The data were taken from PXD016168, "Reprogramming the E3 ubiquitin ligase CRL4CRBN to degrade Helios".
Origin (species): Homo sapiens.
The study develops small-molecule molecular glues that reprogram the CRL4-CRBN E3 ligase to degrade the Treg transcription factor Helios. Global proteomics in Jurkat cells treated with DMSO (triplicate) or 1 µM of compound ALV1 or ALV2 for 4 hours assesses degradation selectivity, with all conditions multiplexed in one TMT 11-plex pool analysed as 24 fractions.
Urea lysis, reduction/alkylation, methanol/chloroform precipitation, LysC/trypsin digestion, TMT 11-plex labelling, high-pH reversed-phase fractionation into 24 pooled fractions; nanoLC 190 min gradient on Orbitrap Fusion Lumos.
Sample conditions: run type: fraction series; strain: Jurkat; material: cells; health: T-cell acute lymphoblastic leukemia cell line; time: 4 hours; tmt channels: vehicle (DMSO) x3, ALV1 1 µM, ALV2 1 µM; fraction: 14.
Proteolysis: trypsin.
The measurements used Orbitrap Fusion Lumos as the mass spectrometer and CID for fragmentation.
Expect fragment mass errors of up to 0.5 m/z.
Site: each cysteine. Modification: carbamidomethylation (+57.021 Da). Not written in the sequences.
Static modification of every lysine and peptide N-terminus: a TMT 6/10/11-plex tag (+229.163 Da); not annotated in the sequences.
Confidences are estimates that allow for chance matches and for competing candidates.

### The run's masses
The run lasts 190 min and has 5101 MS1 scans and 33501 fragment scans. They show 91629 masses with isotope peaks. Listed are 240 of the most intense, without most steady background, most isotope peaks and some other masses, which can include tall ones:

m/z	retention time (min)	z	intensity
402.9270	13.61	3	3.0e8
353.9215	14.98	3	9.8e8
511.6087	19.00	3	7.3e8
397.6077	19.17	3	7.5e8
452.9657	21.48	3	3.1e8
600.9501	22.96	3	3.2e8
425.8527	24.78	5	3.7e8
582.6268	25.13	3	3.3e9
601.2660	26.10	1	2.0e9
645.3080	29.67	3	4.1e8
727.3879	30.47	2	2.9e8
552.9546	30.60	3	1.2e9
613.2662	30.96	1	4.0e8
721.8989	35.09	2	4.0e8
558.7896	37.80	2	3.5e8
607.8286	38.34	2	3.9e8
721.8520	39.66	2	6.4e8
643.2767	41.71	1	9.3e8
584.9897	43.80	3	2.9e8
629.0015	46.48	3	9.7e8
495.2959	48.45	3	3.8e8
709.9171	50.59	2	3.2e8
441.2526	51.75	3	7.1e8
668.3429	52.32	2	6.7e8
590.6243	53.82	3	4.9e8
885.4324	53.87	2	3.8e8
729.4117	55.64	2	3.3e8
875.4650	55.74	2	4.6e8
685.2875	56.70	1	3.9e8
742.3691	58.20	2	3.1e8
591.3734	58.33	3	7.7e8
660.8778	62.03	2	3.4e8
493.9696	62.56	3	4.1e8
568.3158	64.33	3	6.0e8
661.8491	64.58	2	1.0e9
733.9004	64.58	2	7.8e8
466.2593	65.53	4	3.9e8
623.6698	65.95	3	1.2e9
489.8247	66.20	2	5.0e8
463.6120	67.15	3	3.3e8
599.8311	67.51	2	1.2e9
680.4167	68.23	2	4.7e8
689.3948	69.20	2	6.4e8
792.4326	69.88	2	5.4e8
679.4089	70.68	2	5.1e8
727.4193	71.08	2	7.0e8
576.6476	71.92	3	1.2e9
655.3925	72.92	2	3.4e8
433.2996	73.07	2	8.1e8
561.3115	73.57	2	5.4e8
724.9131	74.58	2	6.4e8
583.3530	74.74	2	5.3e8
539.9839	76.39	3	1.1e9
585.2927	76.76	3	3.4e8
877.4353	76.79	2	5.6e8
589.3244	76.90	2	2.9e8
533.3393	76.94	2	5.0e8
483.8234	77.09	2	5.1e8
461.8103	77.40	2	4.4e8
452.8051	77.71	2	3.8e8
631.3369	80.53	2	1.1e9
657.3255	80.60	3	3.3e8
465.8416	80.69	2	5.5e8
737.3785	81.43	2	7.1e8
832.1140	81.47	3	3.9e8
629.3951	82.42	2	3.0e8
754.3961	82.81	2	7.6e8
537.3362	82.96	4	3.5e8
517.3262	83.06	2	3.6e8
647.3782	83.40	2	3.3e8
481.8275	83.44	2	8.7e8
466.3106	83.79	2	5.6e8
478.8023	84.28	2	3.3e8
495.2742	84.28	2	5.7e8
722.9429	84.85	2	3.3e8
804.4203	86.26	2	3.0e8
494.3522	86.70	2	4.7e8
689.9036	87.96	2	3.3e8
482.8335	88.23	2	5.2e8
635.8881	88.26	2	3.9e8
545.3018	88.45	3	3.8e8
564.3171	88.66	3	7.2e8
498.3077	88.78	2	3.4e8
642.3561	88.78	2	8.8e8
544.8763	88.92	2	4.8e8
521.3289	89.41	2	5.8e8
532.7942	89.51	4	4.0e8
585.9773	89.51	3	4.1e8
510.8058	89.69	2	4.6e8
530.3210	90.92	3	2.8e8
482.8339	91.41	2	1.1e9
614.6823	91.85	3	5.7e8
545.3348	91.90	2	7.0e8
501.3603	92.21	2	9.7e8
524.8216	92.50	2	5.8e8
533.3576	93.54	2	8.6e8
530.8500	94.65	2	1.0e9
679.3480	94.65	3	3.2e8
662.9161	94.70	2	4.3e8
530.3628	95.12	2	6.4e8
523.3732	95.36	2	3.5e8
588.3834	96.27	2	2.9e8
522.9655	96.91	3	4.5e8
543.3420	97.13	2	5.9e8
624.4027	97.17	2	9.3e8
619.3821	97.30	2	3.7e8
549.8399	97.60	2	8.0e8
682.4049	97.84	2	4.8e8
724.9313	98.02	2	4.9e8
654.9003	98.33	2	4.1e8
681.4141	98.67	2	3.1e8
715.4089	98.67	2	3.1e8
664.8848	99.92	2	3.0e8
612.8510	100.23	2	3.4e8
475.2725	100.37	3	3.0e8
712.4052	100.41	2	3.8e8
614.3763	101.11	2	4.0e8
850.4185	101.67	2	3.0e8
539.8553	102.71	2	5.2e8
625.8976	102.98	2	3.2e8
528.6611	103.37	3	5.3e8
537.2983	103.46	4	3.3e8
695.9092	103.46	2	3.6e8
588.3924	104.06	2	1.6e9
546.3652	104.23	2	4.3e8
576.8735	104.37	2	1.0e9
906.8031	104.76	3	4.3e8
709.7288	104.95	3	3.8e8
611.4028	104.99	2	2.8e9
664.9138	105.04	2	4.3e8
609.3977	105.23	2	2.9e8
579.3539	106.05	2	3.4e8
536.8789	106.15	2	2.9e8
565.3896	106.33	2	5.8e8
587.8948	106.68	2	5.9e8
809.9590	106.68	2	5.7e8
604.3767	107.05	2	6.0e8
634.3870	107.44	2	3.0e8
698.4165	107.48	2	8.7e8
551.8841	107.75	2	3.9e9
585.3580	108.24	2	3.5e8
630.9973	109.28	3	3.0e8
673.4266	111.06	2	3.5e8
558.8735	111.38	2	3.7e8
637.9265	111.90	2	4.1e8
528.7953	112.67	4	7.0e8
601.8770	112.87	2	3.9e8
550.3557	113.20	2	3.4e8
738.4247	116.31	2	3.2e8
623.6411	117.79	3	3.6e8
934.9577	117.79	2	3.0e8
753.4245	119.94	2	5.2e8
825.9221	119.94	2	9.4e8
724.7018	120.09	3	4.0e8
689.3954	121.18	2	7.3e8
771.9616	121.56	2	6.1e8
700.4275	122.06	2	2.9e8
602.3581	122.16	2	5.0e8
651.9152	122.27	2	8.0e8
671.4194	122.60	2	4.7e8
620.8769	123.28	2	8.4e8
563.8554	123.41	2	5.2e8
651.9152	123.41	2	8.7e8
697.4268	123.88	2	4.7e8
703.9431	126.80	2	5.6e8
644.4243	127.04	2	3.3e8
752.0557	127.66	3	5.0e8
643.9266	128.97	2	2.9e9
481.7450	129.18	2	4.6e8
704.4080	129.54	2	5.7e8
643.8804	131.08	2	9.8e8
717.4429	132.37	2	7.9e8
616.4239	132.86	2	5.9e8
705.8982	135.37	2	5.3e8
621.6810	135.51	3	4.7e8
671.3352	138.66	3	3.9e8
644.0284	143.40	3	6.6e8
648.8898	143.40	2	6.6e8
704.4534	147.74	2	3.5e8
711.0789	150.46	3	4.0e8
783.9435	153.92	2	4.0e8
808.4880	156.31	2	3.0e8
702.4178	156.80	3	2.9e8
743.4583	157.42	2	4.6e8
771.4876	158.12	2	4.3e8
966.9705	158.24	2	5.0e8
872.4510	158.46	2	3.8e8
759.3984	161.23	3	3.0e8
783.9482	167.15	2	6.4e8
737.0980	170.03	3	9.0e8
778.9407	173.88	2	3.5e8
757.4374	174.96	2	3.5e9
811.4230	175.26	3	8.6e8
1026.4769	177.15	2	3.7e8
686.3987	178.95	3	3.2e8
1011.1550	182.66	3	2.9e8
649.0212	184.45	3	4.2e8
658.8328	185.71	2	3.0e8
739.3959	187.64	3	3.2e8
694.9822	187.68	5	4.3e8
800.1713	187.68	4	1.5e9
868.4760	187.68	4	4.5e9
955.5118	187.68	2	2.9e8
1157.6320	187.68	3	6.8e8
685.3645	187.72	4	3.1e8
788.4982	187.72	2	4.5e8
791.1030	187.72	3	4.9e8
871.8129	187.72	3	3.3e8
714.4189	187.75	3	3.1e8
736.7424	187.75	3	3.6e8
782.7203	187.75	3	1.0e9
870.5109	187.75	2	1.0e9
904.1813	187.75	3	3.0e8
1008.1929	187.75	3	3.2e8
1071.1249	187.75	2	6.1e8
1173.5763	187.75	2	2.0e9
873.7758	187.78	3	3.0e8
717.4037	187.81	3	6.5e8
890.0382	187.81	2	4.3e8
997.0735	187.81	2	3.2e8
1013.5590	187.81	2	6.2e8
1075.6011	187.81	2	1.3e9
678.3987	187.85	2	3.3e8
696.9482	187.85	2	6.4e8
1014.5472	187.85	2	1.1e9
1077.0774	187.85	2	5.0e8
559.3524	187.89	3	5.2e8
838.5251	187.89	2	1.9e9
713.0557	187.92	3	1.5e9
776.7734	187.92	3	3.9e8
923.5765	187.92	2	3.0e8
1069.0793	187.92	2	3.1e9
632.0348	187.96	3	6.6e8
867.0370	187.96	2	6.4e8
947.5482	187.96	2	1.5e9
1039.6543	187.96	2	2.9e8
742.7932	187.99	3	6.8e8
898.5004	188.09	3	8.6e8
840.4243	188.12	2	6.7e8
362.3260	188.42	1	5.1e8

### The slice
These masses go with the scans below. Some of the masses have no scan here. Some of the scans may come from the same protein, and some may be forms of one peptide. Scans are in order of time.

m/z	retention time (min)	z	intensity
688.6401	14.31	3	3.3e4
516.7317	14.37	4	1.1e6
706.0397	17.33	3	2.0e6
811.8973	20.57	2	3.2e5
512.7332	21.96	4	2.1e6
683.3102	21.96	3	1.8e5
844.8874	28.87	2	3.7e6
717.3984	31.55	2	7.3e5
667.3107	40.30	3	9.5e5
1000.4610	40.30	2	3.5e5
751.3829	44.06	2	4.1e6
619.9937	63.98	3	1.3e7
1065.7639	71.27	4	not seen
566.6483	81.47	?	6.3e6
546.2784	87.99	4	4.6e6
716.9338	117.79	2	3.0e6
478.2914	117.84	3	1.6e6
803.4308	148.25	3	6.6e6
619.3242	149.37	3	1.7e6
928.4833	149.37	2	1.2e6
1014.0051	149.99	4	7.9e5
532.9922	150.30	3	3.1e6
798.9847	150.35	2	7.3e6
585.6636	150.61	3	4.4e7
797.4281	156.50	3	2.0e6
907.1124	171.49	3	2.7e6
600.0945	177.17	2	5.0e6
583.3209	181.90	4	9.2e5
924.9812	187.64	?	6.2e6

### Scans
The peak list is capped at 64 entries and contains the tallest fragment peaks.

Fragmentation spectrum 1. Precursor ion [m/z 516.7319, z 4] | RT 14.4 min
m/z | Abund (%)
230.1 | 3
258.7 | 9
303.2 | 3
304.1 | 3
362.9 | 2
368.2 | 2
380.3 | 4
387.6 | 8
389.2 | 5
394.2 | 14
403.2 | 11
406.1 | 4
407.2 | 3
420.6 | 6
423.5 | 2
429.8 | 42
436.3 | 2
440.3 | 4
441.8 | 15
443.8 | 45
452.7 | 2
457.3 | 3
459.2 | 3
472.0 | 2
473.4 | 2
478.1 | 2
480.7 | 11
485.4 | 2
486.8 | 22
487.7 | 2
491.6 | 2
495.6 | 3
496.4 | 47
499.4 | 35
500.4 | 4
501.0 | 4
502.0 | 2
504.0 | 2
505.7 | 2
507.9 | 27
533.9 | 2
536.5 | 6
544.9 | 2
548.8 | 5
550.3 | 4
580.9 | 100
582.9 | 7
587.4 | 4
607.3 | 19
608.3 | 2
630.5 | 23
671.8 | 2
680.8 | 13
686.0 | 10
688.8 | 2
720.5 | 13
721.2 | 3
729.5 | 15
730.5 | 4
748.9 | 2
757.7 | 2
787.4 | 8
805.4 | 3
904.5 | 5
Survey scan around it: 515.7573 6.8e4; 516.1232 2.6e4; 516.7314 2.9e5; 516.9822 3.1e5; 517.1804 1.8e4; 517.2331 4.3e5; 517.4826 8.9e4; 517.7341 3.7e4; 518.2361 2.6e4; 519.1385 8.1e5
Fragment assignments: [(440.3, "y4"), (587.4, "y5 +M[Oxidation]"), (441.8, "y8(2+) +ASH"), (499.4, "y9(2+) +D"), (580.9, "y10(2+) +Y"), (630.5, "y11(2+) +V"), (680.8, "y12(2+) +T"), (729.5, "y13(2+) +P"), (486.8, "y13(3+)"), (550.3, "b2 +CC"), (607.3, "b3 +G"), (805.4, "b5 +PT"), (403.2, "b5(2+)"), (904.5, "b6 +V"), (720.5, "y13-H2O(2+)"), (787.4, "b5-H2O"), (608.3, "b3 13C")]
Putative peptide: CCGPTVYDASHM[Oxidation]GHAR
Chance of being right: 0.99
From: Cysteine--tRNA ligase, cytoplasmic (CARS1, P49589)

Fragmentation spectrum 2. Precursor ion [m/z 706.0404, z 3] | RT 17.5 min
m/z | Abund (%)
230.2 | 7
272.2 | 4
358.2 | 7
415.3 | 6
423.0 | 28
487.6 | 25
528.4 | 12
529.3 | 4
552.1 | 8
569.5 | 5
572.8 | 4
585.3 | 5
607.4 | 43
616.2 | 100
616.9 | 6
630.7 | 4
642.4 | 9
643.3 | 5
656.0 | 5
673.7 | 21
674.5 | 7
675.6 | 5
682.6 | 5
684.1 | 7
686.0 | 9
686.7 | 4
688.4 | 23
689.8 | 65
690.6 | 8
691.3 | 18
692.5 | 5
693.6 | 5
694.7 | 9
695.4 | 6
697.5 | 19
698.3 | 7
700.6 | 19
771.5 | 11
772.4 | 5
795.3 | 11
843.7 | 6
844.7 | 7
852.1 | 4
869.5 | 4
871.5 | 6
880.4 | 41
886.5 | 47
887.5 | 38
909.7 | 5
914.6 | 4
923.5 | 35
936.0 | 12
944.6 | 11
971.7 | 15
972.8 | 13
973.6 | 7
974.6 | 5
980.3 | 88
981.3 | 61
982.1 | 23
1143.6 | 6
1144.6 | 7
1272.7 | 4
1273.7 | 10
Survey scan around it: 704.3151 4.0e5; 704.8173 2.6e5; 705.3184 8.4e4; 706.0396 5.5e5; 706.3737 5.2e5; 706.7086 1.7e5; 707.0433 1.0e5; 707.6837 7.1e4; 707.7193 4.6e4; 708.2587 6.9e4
Fragment assignments: [(272.2, "y2 +PR"), (844.7, "y5 +SQK"), (423.0, "y5(2+)"), (487.6, "y6(2+) +E"), (552.1, "y7(2+) +E"), (616.2, "y8(2+) +Q"), (673.7, "y9(2+) +D"), (795.3, "y11(2+) +NE"), (880.4, "y13(2+) +GI"), (358.2, "b1 +Q"), (415.3, "b2 +G"), (528.4, "b3 +I"), (642.4, "b4 +N"), (771.5, "b5 +E"), (886.5, "b6 +D"), (1143.6, "b8 +QE"), (1272.7, "b9 +E"), (971.7, "b13(2+)"), (869.5, "b6-NH3"), (529.3, "b3 13C"), (772.4, "b5 13C")]
Putative peptide: QGINEDQEESQKPR
Chance of being right: 0.99
From: tRNA methyltransferase 10 homolog A (TRMT10A, Q8TBZ6)

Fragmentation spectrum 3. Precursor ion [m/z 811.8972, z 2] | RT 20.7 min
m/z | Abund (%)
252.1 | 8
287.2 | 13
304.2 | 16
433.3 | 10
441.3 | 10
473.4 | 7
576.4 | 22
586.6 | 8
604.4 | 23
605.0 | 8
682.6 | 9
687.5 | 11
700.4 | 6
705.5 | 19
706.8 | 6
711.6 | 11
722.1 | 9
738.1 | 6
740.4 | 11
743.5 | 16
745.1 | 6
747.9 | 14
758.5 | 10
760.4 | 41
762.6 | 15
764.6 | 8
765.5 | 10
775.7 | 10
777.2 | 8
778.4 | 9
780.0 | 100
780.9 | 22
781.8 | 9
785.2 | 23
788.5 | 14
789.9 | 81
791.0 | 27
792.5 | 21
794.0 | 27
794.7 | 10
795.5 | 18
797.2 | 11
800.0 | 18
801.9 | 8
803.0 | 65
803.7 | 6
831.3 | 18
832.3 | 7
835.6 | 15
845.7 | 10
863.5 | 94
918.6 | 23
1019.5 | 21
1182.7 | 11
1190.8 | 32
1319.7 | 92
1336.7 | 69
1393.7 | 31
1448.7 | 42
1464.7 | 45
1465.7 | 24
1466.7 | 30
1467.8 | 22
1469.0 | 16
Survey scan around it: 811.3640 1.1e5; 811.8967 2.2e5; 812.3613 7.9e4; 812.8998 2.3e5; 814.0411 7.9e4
Fragment assignments: [(304.2, "y2 +ER"), (433.3, "y3 +E"), (760.4, "y6 +PTE"), (831.3, "y7 +A"), (918.6, "y8 +S"), (1019.5, "y9 +T"), (1182.7, "y10 +Y"), (1336.7, "y12 +PG"), (441.3, "b3 +GPG"), (604.4, "b4 +Y"), (705.5, "b5 +T"), (792.5, "b6 +S"), (863.5, "b7 +A"), (1190.8, "b10 +PTE"), (1319.7, "b11 +E"), (1448.7, "b12 +E"), (743.5, "y6-NH3"), (687.5, "b5-H2O"), (576.4, "a4"), (764.6, "a6"), (835.6, "a7"), (287.2, "b1 or y2-NH3"), (803.0, "precursor-H2O(2+)"), (832.3, "y7 13C")]
Putative peptide: GPGYTSAPTEEER
Chance of being right: 0.99
From: Isoform 4 of Fragile X messenger ribonucleoprotein 1 (FMR1, Q06787-5)

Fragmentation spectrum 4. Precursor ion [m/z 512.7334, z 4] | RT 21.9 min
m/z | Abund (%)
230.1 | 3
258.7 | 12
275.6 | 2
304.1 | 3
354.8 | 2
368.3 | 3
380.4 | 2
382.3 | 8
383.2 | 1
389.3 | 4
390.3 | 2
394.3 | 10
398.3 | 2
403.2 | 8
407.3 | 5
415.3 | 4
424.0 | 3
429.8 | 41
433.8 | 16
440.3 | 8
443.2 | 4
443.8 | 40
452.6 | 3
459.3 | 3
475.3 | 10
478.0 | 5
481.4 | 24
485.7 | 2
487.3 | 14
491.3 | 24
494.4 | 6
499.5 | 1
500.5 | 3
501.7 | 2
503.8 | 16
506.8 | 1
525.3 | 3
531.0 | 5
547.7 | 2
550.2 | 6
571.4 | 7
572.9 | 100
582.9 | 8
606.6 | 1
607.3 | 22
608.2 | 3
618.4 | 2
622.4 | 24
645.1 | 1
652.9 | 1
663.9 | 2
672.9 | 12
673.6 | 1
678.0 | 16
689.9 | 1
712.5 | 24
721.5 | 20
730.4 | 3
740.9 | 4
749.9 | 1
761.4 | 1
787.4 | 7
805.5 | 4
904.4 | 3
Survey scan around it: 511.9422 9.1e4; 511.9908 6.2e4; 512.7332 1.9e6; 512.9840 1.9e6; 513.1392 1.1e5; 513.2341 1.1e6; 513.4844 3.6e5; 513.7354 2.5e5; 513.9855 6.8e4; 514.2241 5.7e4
Relative to scan 1, the neutral mass is about 15.99 Da lighter. Shared peaks include that scan's b2, b3, b5(2+), b6 and y4. Shifted by that mass, divided by the ion's charge: scan 1's y5 to 571.4, y8(2+) to 433.8, y9(2+) to 491.3, y10(2+) to 572.9, y11(2+) to 622.4.
Fragment assignments: [(440.3, "y4"), (571.4, "y5 +M"), (433.8, "y8(2+) +ASH"), (491.3, "y9(2+) +D"), (572.9, "y10(2+) +Y"), (622.4, "y11(2+) +V"), (672.9, "y12(2+) +T"), (721.5, "y13(2+) +P"), (481.4, "y13(3+)"), (550.2, "b2 +CC"), (607.3, "b3 +G"), (403.2, "b5(2+) +PT"), (904.4, "b6 +V"), (712.5, "y13-H2O(2+)"), (787.4, "b5-H2O"), (582.9, "b8-H2O(2+)"), (608.2, "b3 13C")]
Putative peptide: CCGPTVYDASHMGHAR
Chance of being right: 0.99
From: Cysteine--tRNA ligase, cytoplasmic (CARS1, P49589)

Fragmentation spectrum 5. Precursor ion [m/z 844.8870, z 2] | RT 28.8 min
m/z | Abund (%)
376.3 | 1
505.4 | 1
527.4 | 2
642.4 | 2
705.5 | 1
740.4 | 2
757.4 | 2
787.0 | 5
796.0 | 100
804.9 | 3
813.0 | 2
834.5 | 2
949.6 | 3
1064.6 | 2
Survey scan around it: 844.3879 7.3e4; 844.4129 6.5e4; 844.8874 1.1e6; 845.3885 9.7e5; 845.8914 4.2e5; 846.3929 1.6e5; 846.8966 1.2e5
Fragment assignments: no assignments
Putative peptide: unassigned

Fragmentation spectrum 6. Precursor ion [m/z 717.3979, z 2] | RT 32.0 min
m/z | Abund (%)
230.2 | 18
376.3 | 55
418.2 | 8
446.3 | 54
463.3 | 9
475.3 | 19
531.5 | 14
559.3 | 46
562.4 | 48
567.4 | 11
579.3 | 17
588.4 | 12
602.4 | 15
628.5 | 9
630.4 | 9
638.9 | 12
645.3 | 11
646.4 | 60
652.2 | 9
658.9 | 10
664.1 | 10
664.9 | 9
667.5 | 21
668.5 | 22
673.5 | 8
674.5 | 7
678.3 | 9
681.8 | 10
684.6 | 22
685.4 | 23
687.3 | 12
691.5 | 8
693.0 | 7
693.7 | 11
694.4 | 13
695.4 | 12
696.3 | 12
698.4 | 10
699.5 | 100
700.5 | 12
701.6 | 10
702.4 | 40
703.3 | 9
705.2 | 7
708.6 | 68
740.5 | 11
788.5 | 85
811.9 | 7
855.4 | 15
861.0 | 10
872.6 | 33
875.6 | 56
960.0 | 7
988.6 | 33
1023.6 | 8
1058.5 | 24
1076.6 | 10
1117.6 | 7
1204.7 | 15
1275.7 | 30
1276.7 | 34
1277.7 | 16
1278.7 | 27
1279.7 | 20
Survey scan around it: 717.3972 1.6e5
Fragment assignments: [(376.3, "y1 +K"), (562.4, "y3 +GE"), (691.5, "y4 +E"), (788.5, "y5 +P"), (875.6, "y6 +S"), (988.6, "y7 +I"), (1117.6, "y8 +E"), (446.3, "b2 +SE"), (646.4, "b4 +IS"), (872.6, "b6 +PE"), (1058.5, "b8 +GE"), (673.5, "y4-H2O"), (418.2, "a2"), (531.5, "a3"), (559.3, "b3 or y8(2+)"), (708.6, "precursor-H2O(2+)")]
Putative peptide: SEISPEGEK
Chance of being right: 0.99
From: Serine/threonine-protein kinase Nek1 (NEK1, Q96PY6)

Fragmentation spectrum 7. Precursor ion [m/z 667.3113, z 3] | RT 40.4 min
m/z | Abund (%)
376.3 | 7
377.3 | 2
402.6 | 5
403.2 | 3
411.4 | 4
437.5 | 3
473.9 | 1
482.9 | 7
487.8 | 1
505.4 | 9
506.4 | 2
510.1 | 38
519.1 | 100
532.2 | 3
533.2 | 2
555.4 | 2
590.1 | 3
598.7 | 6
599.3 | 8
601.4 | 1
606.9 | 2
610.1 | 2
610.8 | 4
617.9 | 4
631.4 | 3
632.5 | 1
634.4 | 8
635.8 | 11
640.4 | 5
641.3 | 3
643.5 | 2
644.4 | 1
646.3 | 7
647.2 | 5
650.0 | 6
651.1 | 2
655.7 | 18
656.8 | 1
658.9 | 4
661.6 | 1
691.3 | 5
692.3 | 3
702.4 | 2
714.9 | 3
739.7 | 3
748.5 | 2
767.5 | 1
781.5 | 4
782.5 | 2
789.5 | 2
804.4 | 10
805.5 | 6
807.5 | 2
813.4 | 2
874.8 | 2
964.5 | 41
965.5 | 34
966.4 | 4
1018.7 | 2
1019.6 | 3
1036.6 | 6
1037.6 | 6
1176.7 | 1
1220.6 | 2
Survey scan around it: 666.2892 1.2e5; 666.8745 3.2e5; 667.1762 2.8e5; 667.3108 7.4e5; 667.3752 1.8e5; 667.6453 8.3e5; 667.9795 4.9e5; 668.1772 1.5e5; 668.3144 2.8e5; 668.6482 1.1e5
Fragment assignments: [(376.3, "y1 +K"), (505.4, "y2 +E"), (634.4, "y3 +E"), (781.5, "y4 +M[Oxidation]"), (1036.6, "y7 +PGT"), (519.1, "y7(2+)"), (655.7, "y9(2+) +LC"), (691.3, "b4"), (804.4, "b5 +L"), (964.5, "b6 +C"), (482.9, "b6(2+)"), (510.1, "y7-H2O(2+)"), (377.3, "y1 13C"), (506.4, "y2 13C"), (782.5, "y4 13C"), (805.5, "b5 13C")]
Putative peptide: ECGDLCPGTM[Oxidation]EEK
Chance of being right: 0.99
From: Insulin-like growth factor 1 receptor (IGF1R, P08069)

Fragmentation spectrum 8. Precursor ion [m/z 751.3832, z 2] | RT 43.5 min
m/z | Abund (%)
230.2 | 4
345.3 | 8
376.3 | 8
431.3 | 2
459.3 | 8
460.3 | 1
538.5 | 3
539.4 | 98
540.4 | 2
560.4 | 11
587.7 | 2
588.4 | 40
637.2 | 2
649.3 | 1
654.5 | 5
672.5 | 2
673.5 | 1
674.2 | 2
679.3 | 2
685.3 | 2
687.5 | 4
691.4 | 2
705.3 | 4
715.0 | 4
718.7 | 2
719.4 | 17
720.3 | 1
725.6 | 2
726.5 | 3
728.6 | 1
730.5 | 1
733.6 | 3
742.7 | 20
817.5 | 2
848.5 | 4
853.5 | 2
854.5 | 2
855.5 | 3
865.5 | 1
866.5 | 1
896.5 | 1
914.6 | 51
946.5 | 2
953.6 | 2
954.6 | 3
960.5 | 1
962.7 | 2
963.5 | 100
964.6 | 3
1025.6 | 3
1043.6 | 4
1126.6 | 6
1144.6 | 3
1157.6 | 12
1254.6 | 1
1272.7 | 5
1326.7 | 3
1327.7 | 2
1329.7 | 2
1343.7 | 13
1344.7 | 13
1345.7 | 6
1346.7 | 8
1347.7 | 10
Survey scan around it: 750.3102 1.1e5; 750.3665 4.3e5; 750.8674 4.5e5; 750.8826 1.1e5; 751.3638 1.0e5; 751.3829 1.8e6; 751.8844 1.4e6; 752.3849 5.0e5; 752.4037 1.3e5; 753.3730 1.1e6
Fragment assignments: [(376.3, "y1 +K"), (539.4, "y2 +Y"), (654.5, "y3 +D"), (914.6, "y5 +PY"), (1043.6, "y6 +E"), (1157.6, "y7 +N"), (345.3, "b1 +N[Deamidated]"), (459.3, "b2 +N"), (588.4, "b3 +E"), (685.3, "b4 +P"), (848.5, "b5 +Y"), (963.5, "b6 +D"), (1126.6, "b7 +Y"), (1025.6, "y6-H2O"), (560.4, "a3"), (742.7, "precursor-H2O(2+)"), (460.3, "b2 13C"), (540.4, "y2 13C"), (964.6, "b6 13C")]
Putative peptide: N[Deamidated]NEPYDYK
Chance of being right: 0.98
From: Kynurenine--oxoglutarate transaminase 3 (KYAT3, Q6YP21)

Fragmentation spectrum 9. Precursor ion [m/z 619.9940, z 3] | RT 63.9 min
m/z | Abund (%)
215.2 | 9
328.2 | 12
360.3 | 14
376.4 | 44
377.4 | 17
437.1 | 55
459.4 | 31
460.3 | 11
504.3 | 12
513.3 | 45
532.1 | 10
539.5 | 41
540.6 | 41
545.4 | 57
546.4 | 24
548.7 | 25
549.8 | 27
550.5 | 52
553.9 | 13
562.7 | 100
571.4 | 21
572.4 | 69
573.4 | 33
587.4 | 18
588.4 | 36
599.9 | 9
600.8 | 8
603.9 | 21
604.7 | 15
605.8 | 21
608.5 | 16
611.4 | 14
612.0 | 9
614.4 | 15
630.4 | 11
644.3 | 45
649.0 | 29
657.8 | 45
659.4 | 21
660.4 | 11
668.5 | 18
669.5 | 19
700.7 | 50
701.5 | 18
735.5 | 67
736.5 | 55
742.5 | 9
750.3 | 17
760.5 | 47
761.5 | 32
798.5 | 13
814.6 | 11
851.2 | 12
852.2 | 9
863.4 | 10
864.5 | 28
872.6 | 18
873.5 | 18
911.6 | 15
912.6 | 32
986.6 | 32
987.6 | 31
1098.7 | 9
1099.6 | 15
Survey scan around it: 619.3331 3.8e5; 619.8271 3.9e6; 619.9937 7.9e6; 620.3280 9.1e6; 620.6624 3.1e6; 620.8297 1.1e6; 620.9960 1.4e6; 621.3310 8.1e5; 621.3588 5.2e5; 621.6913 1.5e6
Fragment assignments: [(360.3, "y3 +QGR"), (459.4, "y4 +V"), (572.4, "y5 +L"), (735.5, "y6 +Y"), (872.6, "y7 +H"), (437.1, "y7(2+)"), (1098.7, "y9 +PE"), (549.8, "y9(2+)"), (657.8, "y11(2+) +NT"), (545.4, "b3 +LSD"), (659.4, "b4 +N"), (760.5, "b5 +T"), (986.6, "b7 +PE"), (562.7, "b8(2+) +H"), (644.3, "b9(2+) +Y"), (700.7, "b10(2+) +L"), (215.2, "y2-NH3"), (742.5, "b5-H2O"), (460.3, "y4 13C"), (546.4, "b3 13C"), (573.4, "y5 13C"), (660.4, "b4 13C")]
Putative peptide: LSDNTPEHYLVQGR
Chance of being right: 0.99
From: Paladin (PALD1, Q9ULE6)

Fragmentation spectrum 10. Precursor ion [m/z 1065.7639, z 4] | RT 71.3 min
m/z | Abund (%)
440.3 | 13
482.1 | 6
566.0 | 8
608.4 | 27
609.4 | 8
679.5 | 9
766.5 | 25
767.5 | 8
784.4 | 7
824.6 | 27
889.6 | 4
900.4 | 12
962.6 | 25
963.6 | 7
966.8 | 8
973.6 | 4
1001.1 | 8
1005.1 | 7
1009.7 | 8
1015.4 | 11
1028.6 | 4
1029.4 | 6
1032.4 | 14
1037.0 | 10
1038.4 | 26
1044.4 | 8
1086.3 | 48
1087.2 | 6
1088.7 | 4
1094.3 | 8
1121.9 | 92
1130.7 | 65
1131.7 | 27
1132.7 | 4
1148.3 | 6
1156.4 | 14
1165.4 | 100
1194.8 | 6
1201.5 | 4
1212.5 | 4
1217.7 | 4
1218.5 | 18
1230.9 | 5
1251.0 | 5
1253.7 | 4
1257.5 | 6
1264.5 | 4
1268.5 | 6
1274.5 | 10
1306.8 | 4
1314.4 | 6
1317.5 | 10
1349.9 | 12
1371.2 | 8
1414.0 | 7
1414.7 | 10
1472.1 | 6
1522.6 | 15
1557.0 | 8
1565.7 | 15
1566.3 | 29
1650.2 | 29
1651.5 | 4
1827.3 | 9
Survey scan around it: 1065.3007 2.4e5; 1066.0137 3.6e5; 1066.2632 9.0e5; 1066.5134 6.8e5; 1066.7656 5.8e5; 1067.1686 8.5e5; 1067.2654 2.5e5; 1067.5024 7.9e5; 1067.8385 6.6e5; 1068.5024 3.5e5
Fragment assignments: [(440.3, "y4"), (608.4, "y6 +PA"), (679.5, "y7 +A"), (766.5, "y8 +S"), (962.6, "y10 +PV"), (1130.7, "y12 +PA"), (566.0, "y12(2+)"), (1217.7, "y13 +S"), (966.8, "y20(2+)"), (1194.8, "y25(2+)"), (1414.0, "y29(2+)"), (824.6, "b12(2+)"), (1121.9, "b18(2+)"), (1165.4, "b19(2+) +S"), (1314.4, "b22(2+) +PSN"), (1349.9, "b23(2+) +A"), (1522.6, "b26(2+) +EDT"), (1565.7, "b27(2+) +S"), (1650.2, "b29(2+) +PA"), (1827.3, "b33(2+)"), (973.6, "b6-H2O"), (1156.4, "b19-H2O(2+)"), (1557.0, "b27-H2O(2+)"), (1086.3, "b17(2+) or y23-H2O(2+)"), (609.4, "y6 13C"), (767.5, "y8 13C"), (963.6, "y10 13C"), (1131.7, "y12 13C")]
Putative peptide: TLCEEEEEGQGRPQQAVASPSNAEDTSPAPVSAPAPPAR
Chance of being right: 0.99
From: EH domain-binding protein 1-like protein 1 (EHBP1L1, Q8N3D4)

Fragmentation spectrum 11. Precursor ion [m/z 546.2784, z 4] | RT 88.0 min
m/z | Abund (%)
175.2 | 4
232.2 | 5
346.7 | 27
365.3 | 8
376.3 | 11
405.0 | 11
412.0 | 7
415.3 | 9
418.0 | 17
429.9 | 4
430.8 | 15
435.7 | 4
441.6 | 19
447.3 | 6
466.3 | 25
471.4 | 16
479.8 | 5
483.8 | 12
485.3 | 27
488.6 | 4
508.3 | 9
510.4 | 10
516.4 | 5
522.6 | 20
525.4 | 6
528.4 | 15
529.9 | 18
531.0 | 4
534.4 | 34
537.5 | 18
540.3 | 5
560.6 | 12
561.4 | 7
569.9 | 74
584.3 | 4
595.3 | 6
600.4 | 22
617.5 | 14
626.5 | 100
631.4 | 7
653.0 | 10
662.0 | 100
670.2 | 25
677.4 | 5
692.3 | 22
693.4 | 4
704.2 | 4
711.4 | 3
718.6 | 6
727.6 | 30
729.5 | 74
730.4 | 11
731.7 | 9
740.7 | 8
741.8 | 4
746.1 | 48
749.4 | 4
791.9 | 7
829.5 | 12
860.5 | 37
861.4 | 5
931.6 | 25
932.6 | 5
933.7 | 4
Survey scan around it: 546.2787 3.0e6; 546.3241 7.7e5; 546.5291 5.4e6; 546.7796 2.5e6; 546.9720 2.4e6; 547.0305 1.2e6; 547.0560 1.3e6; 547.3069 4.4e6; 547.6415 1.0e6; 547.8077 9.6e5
Fragment assignments: [(175.2, "y1 +R"), (508.3, "y4 +AFD"), (595.3, "y5 +S"), (692.3, "y6 +P"), (346.7, "y6(2+)"), (829.5, "y7 +H"), (415.3, "y7(2+)"), (483.8, "y8(2+) +H"), (534.4, "y9(2+) +T"), (569.9, "y10(2+) +A"), (626.5, "y11(2+) +L"), (418.0, "y11(3+)"), (662.0, "y12(2+) +A"), (441.6, "y12(3+)"), (727.6, "y13(2+) +M"), (485.3, "y13(3+)"), (791.9, "y14(2+) +E"), (528.4, "y14(3+)"), (471.4, "b3 +LGA"), (600.4, "b4 +E"), (729.5, "b5 +E"), (860.5, "b6 +M"), (931.6, "b7 +A"), (677.4, "b11(2+)"), (746.1, "b12(2+) +H"), (670.2, "b17(3+)"), (617.5, "y11-H2O(2+)"), (653.0, "y12-H2O(2+)"), (711.4, "b5-H2O"), (693.4, "y6 13C"), (730.4, "b5 13C"), (861.4, "b6 13C"), (932.6, "b7 13C")]
Putative peptide: LGAEEMALATHHPSAFDR
Chance of being right: 0.99
From: BCL11 transcription factor A (BCL11A, Q9H165)

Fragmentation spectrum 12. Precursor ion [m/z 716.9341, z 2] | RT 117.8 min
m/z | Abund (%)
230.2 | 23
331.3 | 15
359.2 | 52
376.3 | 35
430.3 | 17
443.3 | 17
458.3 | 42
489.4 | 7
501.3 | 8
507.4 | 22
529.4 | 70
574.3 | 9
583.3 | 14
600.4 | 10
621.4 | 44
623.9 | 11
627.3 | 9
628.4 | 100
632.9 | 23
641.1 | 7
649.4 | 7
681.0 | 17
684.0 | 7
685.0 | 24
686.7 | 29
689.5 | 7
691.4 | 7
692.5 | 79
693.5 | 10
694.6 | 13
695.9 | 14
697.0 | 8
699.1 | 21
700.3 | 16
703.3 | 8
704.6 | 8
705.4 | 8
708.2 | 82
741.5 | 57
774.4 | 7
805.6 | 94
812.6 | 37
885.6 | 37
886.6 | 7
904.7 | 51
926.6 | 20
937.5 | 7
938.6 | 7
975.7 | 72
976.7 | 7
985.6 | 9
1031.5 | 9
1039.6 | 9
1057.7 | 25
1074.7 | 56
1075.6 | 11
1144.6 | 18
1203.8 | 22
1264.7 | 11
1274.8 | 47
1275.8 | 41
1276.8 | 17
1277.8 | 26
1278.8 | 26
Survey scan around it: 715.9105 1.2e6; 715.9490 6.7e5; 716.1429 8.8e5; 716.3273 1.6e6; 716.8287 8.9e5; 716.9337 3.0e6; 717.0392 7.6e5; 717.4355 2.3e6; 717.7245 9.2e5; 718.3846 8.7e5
Fragment assignments: [(376.3, "y1 +K"), (507.4, "y2 +M"), (621.4, "y3 +N"), (692.5, "y4 +A"), (805.6, "y5 +L"), (904.7, "y6 +V"), (975.7, "y7 +A"), (1074.7, "y8 +V"), (359.2, "b1 +E"), (458.3, "b2 +V"), (529.4, "b3 +A"), (628.4, "b4 +V"), (741.5, "b5 +L"), (812.6, "b6 +A"), (926.6, "b7 +N"), (1057.7, "b8 +M"), (489.4, "y2-H2O"), (1039.6, "b8-H2O"), (331.3, "a1"), (430.3, "a2"), (501.3, "a3"), (600.4, "a4"), (708.2, "precursor-H2O(2+)"), (693.5, "y4 13C"), (976.7, "y7 13C"), (1075.6, "y8 13C")]
Putative peptide: EVAVLANMK
Chance of being right: 0.99
From: Serine/threonine-protein kinase Nek1 (NEK1, Q96PY6)

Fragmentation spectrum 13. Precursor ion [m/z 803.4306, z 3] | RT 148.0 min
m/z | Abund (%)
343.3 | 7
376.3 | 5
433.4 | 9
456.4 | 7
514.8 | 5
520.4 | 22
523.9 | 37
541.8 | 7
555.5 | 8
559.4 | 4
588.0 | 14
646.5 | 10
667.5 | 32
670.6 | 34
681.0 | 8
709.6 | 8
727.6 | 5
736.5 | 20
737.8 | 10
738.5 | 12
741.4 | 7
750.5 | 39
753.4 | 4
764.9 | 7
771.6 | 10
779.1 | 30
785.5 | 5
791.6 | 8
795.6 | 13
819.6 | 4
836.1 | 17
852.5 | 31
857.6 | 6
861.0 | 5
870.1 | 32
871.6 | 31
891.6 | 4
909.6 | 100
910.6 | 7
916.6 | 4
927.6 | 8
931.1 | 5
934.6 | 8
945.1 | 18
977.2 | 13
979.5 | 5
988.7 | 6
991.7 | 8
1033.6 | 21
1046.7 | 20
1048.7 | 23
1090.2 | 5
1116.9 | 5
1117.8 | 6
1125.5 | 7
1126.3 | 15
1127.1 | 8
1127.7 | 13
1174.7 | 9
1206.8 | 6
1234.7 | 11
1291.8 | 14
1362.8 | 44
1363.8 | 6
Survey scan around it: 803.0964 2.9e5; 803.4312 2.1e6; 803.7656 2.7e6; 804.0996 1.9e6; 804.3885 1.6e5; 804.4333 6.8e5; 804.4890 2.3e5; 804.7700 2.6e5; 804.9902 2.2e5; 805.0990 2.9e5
Fragment assignments: [(376.3, "y1 +K"), (433.4, "y2 +G"), (520.4, "y3 +S"), (667.5, "y4 +F"), (738.5, "y5 +A"), (795.6, "y6 +G"), (852.5, "y7 +G"), (909.6, "y8 +G"), (1046.7, "y9 +H"), (523.9, "y9(2+)"), (1117.8, "y10 +A"), (559.4, "y10(2+)"), (1174.7, "y11 +G"), (588.0, "y11(2+)"), (681.0, "y12(2+) +W"), (709.6, "y13(2+) +G"), (737.8, "y14(2+) +G"), (819.6, "y15(2+) +Y"), (870.1, "y16(2+) +T"), (927.6, "y17(2+) +D"), (977.2, "y18(2+) +V"), (1033.6, "y19(2+) +I"), (343.3, "b1 +I"), (456.4, "b2 +I"), (555.5, "b3 +V"), (670.6, "b4 +D"), (771.6, "b5 +T"), (934.6, "b6 +Y"), (991.7, "b7 +G"), (1048.7, "b8 +G"), (1234.7, "b9 +W"), (1291.8, "b10 +G"), (646.5, "b10(2+)"), (1362.8, "b11 +A"), (750.5, "b12(2+) +H"), (779.1, "b13(2+) +G"), (836.1, "b15(2+) +GG"), (871.6, "b16(2+) +A"), (945.1, "b17(2+) +F"), (988.7, "b18(2+) +S"), (891.6, "y8-H2O"), (861.0, "y16-H2O(2+)"), (916.6, "b6-H2O"), (741.4, "b12-H2O(2+)"), (1206.8, "a9"), (910.6, "y8 13C"), (1363.8, "b11 13C")]
Putative peptide: IIVDTYGGWGAHGGGAFSGK
Chance of being right: 0.99
From: S-adenosylmethionine synthase isoform type-2 (MAT2A, P31153) (or a close relative)

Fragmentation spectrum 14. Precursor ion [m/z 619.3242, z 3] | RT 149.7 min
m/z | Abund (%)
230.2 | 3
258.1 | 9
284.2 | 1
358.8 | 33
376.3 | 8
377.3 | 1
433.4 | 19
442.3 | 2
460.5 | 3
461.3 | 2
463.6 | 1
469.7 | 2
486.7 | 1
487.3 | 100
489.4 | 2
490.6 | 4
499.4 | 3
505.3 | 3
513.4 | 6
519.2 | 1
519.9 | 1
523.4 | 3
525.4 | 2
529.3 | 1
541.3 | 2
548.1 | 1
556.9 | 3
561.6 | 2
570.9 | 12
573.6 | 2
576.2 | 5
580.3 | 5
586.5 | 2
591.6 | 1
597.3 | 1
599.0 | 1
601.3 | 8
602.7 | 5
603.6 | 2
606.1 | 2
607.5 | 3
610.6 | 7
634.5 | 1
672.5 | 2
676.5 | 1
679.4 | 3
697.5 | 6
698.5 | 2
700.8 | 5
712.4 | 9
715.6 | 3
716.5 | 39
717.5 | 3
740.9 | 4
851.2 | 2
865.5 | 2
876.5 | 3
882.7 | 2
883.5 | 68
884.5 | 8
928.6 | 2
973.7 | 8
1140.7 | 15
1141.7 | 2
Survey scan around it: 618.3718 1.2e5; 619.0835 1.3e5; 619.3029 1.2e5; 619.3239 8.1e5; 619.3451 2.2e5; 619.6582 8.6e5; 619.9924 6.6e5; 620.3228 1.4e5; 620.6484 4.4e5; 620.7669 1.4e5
Fragment assignments: [(376.3, "y1 +K"), (433.4, "y2 +G"), (716.5, "y4 +PW"), (358.8, "y4(2+)"), (876.5, "y5 +C"), (973.7, "y6 +P"), (487.3, "y6(2+)"), (580.3, "y7(2+) +W"), (672.5, "y9(2+) +PS"), (513.4, "b3 +PGE"), (697.5, "b5 +PS"), (883.5, "b6 +W"), (442.3, "b6(2+)"), (1140.7, "b8 +PC"), (570.9, "b8(2+)"), (712.4, "b10(2+) +PW"), (740.9, "b11(2+) +G"), (679.4, "b5-H2O"), (377.3, "y1 13C"), (717.5, "y4 13C"), (884.5, "b6 13C"), (1141.7, "b8 13C")]
Putative peptide: PGEPSWPCPWGK
Chance of being right: 0.99
From: Cysteine--tRNA ligase, cytoplasmic (CARS1, P49589)

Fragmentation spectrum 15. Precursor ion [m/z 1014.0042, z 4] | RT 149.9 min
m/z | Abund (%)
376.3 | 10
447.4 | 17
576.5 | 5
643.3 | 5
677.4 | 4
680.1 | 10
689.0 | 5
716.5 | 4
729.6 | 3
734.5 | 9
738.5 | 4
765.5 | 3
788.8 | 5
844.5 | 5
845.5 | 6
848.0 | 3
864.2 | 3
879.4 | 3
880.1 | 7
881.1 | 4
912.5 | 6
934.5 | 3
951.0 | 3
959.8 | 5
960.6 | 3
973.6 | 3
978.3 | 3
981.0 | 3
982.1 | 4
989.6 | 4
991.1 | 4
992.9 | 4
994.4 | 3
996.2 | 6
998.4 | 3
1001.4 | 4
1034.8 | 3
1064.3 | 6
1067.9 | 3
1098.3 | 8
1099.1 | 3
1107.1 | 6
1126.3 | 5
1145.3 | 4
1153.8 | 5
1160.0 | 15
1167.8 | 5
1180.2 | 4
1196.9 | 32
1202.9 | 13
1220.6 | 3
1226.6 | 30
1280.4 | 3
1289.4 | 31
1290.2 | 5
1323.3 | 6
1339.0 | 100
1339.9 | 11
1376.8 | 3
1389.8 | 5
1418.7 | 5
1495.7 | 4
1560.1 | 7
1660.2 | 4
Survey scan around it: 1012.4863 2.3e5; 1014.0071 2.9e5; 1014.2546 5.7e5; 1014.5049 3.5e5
Fragment assignments: [(376.3, "y1 +K"), (447.4, "y2 +A"), (576.5, "y3 +E"), (677.4, "y4 +T"), (734.5, "y5 +G"), (934.5, "y7 +AE"), (1376.8, "y11"), (689.0, "y11(2+)"), (738.5, "y12(2+) +V"), (1389.8, "b10"), (1289.4, "b21(2+)"), (1339.0, "b22(2+) +V"), (845.5, "y6-H2O"), (680.1, "y11-H2O(2+)")]
Putative peptide: IEDTIQSEMLGTQETEVEASRVPESEAEGTEAK with an M+1 precursor
Chance of being right: 0.85
Other possibilities: IEDTIQSEMLGTQ[Deamidated]ETEVEASRVPESEAEGTEAK (0.05)
From: EH domain-binding protein 1-like protein 1 (EHBP1L1, Q8N3D4)

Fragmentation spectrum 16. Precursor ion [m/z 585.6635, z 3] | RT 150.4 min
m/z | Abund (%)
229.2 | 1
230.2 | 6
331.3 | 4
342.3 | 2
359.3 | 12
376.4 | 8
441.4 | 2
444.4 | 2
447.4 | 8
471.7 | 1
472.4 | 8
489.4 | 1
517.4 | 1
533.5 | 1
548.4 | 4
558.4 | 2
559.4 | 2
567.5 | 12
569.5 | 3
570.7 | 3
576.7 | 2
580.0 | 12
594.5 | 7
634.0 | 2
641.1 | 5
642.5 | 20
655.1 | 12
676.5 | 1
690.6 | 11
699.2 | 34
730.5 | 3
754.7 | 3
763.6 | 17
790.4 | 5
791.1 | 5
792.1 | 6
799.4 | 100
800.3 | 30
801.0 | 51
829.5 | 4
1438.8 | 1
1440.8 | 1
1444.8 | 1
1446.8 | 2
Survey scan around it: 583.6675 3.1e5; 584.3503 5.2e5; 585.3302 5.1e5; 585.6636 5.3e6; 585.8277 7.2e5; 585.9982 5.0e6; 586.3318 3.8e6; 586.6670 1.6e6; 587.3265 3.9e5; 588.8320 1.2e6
Fragment assignments: no assignments
Putative peptide: none found

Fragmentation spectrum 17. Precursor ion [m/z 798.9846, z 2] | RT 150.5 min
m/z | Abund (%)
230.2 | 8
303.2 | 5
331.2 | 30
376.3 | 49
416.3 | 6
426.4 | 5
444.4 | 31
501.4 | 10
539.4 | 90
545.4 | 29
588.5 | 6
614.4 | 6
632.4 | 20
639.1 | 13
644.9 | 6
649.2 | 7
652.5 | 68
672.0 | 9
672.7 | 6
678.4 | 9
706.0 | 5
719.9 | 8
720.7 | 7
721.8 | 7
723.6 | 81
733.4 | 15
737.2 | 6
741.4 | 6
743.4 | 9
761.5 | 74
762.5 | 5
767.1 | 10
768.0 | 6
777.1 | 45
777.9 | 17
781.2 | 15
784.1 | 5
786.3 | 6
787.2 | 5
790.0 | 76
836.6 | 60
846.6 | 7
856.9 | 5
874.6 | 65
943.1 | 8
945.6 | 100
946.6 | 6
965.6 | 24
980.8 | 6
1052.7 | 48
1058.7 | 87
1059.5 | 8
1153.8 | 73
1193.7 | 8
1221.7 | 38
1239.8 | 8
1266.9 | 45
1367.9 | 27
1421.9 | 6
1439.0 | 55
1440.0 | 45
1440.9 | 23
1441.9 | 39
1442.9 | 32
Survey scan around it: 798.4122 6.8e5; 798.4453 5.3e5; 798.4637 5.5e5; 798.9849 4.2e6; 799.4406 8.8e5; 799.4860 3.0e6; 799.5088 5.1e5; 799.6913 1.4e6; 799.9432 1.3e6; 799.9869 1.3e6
Fragment assignments: [(376.3, "y1 +K"), (539.4, "y2 +Y"), (652.5, "y3 +L"), (723.6, "y4 +A"), (836.6, "y5 +L"), (965.6, "y6 +E"), (1052.7, "y7 +S"), (1153.8, "y8 +T"), (1266.9, "y9 +L"), (331.2, "b1 +T"), (444.4, "b2 +L"), (545.4, "b3 +T"), (632.4, "b4 +S"), (761.5, "b5 +E"), (874.6, "b6 +L"), (945.6, "b7 +A"), (1058.7, "b8 +L"), (1221.7, "b9 +Y"), (426.4, "b2-H2O"), (614.4, "b4-H2O"), (743.4, "b5-H2O"), (303.2, "a1"), (416.3, "a2"), (733.4, "a5"), (846.6, "a6"), (1193.7, "a9"), (790.0, "precursor-H2O(2+)"), (762.5, "b5 13C"), (946.6, "b7 13C"), (1059.5, "b8 13C")]
Putative peptide: TLTSELALYK
Chance of being right: 0.99
From: Centrosomal protein CCDC61 (CCDC61, Q9Y6R9)

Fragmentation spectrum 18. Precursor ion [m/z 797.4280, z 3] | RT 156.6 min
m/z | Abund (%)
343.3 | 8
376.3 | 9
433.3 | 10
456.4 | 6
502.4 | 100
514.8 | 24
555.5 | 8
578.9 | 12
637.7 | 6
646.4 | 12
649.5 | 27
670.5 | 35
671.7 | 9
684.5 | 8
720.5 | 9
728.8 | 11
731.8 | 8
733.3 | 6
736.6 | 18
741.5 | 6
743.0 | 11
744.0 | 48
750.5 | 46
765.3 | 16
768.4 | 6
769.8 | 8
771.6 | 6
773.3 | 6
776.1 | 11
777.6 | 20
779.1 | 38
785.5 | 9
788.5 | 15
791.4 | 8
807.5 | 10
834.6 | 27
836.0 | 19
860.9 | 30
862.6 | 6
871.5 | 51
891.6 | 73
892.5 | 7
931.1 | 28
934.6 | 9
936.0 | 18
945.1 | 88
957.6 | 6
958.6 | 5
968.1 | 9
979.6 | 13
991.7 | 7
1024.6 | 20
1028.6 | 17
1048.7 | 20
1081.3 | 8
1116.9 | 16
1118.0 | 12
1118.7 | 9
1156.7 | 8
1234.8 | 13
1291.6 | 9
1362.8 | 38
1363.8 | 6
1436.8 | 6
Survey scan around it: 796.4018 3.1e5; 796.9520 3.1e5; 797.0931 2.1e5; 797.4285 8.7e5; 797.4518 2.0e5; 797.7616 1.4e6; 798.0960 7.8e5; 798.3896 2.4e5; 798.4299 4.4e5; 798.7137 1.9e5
Against scan 13, this peptide measures about 18.01 Da lighter. Recurring here: that scan's b11, b12(2+), b13(2+), b15(2+), b16(2+), b17(2+), y1 and y2. Shifted by that mass, divided by the ion's charge: that scan's b18(2+) to 979.6, y3 to 502.4, y4 to 649.5, y5 to 720.5, y6 to 777.6.
Fragment assignments: [(376.3, "y1 +K"), (433.3, "y2 +G"), (502.4, "y3 +S[Dehydrated]"), (649.5, "y4 +F"), (720.5, "y5 +A"), (777.6, "y6 +G"), (834.6, "y7 +G"), (891.6, "y8 +G"), (1028.6, "y9 +H"), (514.8, "y9(2+)"), (1156.7, "y11 +GA"), (578.9, "y11(2+)"), (728.8, "y14(2+) +GGW"), (860.9, "y16(2+) +TY"), (968.1, "y18(2+) +VD"), (1024.6, "y19(2+) +I"), (343.3, "b1 +I"), (456.4, "b2 +I"), (555.5, "b3 +V"), (670.5, "b4 +D"), (771.6, "b5 +T"), (934.6, "b6 +Y"), (991.7, "b7 +G"), (1048.7, "b8 +G"), (1234.8, "b9 +W"), (1291.6, "b10 +G"), (646.4, "b10(2+)"), (1362.8, "b11 +A"), (750.5, "b12(2+) +H"), (779.1, "b13(2+) +G"), (807.5, "b14(2+) +G"), (836.0, "b15(2+) +G"), (871.5, "b16(2+) +A"), (945.1, "b17(2+) +F"), (979.6, "b18(2+) +S[Dehydrated]"), (637.7, "b10-H2O(2+)"), (741.5, "b12-H2O(2+)"), (862.6, "b16-H2O(2+)"), (936.0, "b17-H2O(2+)"), (892.5, "y8 13C"), (1363.8, "b11 13C")]
Putative peptide: IIVDTYGGWGAHGGGAFS[Dehydrated]GK
Chance of being right: 0.90
From: S-adenosylmethionine synthase isoform type-2 (MAT2A, P31153) (or a close relative)

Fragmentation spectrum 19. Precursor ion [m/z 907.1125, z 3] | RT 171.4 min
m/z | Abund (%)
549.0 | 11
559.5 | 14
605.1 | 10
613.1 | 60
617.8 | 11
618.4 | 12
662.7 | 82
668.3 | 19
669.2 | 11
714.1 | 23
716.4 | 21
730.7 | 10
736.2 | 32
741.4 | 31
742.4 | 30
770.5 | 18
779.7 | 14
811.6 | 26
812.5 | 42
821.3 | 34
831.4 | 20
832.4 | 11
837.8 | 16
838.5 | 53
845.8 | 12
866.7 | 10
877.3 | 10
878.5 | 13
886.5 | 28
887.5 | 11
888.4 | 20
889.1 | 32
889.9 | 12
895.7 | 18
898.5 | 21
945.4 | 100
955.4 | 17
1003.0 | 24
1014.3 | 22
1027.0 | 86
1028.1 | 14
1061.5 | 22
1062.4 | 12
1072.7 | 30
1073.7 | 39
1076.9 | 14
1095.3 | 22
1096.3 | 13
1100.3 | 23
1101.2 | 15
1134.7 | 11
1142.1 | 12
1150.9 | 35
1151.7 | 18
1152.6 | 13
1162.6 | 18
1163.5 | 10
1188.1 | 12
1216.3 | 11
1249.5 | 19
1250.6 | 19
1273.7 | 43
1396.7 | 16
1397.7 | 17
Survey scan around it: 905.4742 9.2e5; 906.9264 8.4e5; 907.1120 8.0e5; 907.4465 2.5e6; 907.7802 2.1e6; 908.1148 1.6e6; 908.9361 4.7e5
Fragment assignments: [(898.5, "y7"), (1061.5, "y8 +Y"), (1162.6, "y9 +T"), (1249.5, "y10 +S"), (1396.7, "y11 +F"), (812.5, "y13(2+) +QV"), (886.5, "b6"), (549.0, "b8(2+) +PI"), (613.1, "b9(2+) +Q"), (662.7, "b10(2+) +V"), (736.2, "b11(2+) +F"), (779.7, "b12(2+) +S"), (955.4, "b15(2+) +TYS"), (1076.9, "b17(2+) +NE"), (887.5, "b6 13C"), (1062.4, "y8 13C"), (1163.5, "y9 13C"), (1397.7, "y11 13C")]
Putative peptide: IHFSTAPIQVFSTYSNEDYDR
Chance of being right: 0.99
From: Neurabin-2 (PPP1R9B, Q96SB3)

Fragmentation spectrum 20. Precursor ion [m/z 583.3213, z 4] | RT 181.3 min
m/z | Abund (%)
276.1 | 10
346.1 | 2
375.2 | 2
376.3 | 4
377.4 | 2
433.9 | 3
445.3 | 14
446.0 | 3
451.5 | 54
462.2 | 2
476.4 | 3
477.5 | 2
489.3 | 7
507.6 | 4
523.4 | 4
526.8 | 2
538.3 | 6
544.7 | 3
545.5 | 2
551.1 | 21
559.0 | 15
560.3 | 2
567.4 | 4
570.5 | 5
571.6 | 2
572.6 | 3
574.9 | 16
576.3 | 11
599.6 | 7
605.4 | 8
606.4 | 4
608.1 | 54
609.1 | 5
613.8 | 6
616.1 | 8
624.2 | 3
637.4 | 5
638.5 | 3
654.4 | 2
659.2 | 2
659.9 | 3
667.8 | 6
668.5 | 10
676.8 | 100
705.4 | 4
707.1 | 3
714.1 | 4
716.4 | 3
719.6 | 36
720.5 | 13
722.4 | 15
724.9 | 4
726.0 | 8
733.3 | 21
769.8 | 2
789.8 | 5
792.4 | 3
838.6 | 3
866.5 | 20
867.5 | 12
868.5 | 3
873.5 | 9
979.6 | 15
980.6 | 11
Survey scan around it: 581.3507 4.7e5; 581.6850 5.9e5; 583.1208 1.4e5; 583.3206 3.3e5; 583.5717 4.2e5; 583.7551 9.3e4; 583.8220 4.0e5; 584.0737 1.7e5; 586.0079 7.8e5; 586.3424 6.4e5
Fragment assignments: [(654.4, "y5"), (507.6, "y8(2+) +IFV"), (551.1, "y9(2+) +S"), (608.1, "y10(2+) +N"), (451.5, "y11(3+) +H"), (733.3, "y12(2+) +L"), (576.3, "y14(3+) +NF"), (476.4, "b2 +VF"), (605.4, "b3 +E"), (866.5, "b5 +NF"), (979.6, "b6 +L"), (559.0, "b7(2+) +H"), (676.8, "y11(2+) or b15(3+)"), (719.6, "b4 or b16(3+)"), (606.4, "b3 13C"), (867.5, "b5 13C"), (980.6, "b6 13C")]
Putative peptide: VFENFLHNSIFVPRPER
Chance of being right: 0.99
From: Insulin-like growth factor 1 receptor (IGF1R, P08069)

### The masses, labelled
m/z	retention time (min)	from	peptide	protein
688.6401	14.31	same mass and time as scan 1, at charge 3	CCGPTVYDASHM[Oxidation]GHAR	CARS1
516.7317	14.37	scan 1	CCGPTVYDASHM[Oxidation]GHAR	CARS1
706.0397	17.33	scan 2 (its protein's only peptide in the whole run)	QGINEDQEESQKPR	TRMT10A (rests on one peptide)
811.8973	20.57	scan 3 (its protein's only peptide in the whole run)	GPGYTSAPTEEER	FMR1 (rests on one peptide)
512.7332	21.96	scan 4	CCGPTVYDASHMGHAR	CARS1
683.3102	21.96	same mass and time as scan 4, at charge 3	CCGPTVYDASHMGHAR	CARS1
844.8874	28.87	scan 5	unknown	-
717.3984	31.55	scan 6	SEISPEGEK	NEK1
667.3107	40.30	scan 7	ECGDLCPGTM[Oxidation]EEK	IGF1R
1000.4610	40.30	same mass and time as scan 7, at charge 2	ECGDLCPGTM[Oxidation]EEK	IGF1R
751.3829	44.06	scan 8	N[Deamidated]NEPYDYK	KYAT3
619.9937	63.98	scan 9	LSDNTPEHYLVQGR	PALD1
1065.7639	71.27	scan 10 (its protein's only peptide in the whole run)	TLCEEEEEGQGRPQQAVASPSNAEDTSPAPVSAPAPPAR	EHBP1L1 (rests on one peptide)
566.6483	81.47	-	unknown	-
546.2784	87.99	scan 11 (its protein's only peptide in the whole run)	LGAEEMALATHHPSAFDR	BCL11A (rests on one peptide)
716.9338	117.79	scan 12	EVAVLANMK	NEK1
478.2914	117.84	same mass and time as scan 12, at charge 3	EVAVLANMK	NEK1
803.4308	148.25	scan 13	IIVDTYGGWGAHGGGAFSGK	MAT2A (or a close relative)
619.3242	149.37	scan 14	PGEPSWPCPWGK	CARS1
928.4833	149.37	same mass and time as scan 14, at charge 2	PGEPSWPCPWGK	CARS1
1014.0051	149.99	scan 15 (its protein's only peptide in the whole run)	IEDTIQSEMLGTQETEVEASRVPESEAEGTEAK with an M+1 precursor	EHBP1L1 (rests on one peptide)
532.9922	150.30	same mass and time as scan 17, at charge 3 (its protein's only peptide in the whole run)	TLTSELALYK	CCDC61 (rests on one peptide)
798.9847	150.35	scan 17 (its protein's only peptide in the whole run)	TLTSELALYK	CCDC61 (rests on one peptide)
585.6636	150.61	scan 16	unknown	-
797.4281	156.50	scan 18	IIVDTYGGWGAHGGGAFS[Dehydrated]GK	MAT2A (or a close relative)
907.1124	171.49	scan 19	IHFSTAPIQVFSTYSNEDYDR	PPP1R9B
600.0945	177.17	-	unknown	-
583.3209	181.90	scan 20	VFENFLHNSIFVPRPER	IGF1R
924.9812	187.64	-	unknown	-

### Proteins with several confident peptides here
- Scans 1, 4 and 14: 2 peptides of Cysteine--tRNA ligase, cytoplasmic (CARS1, P49589). These scans cover residues 54-69 and 328-339 of its 748 residues.
- Scans 6 and 12: 2 peptides of Serine/threonine-protein kinase Nek1 (NEK1, Q96PY6). These scans cover residues 51-59 and 834-842 of its 1258 residues.
- Scans 7 and 20: 2 peptides of Insulin-like growth factor 1 receptor (IGF1R, P08069). These scans cover residues 177-189 and 721-737 of its 1367 residues.
- Scans 10 and 15: 2 peptides of EH domain-binding protein 1-like protein 1 (EHBP1L1, Q8N3D4). These scans cover residues 219-257 and 690-722 of its 1523 residues.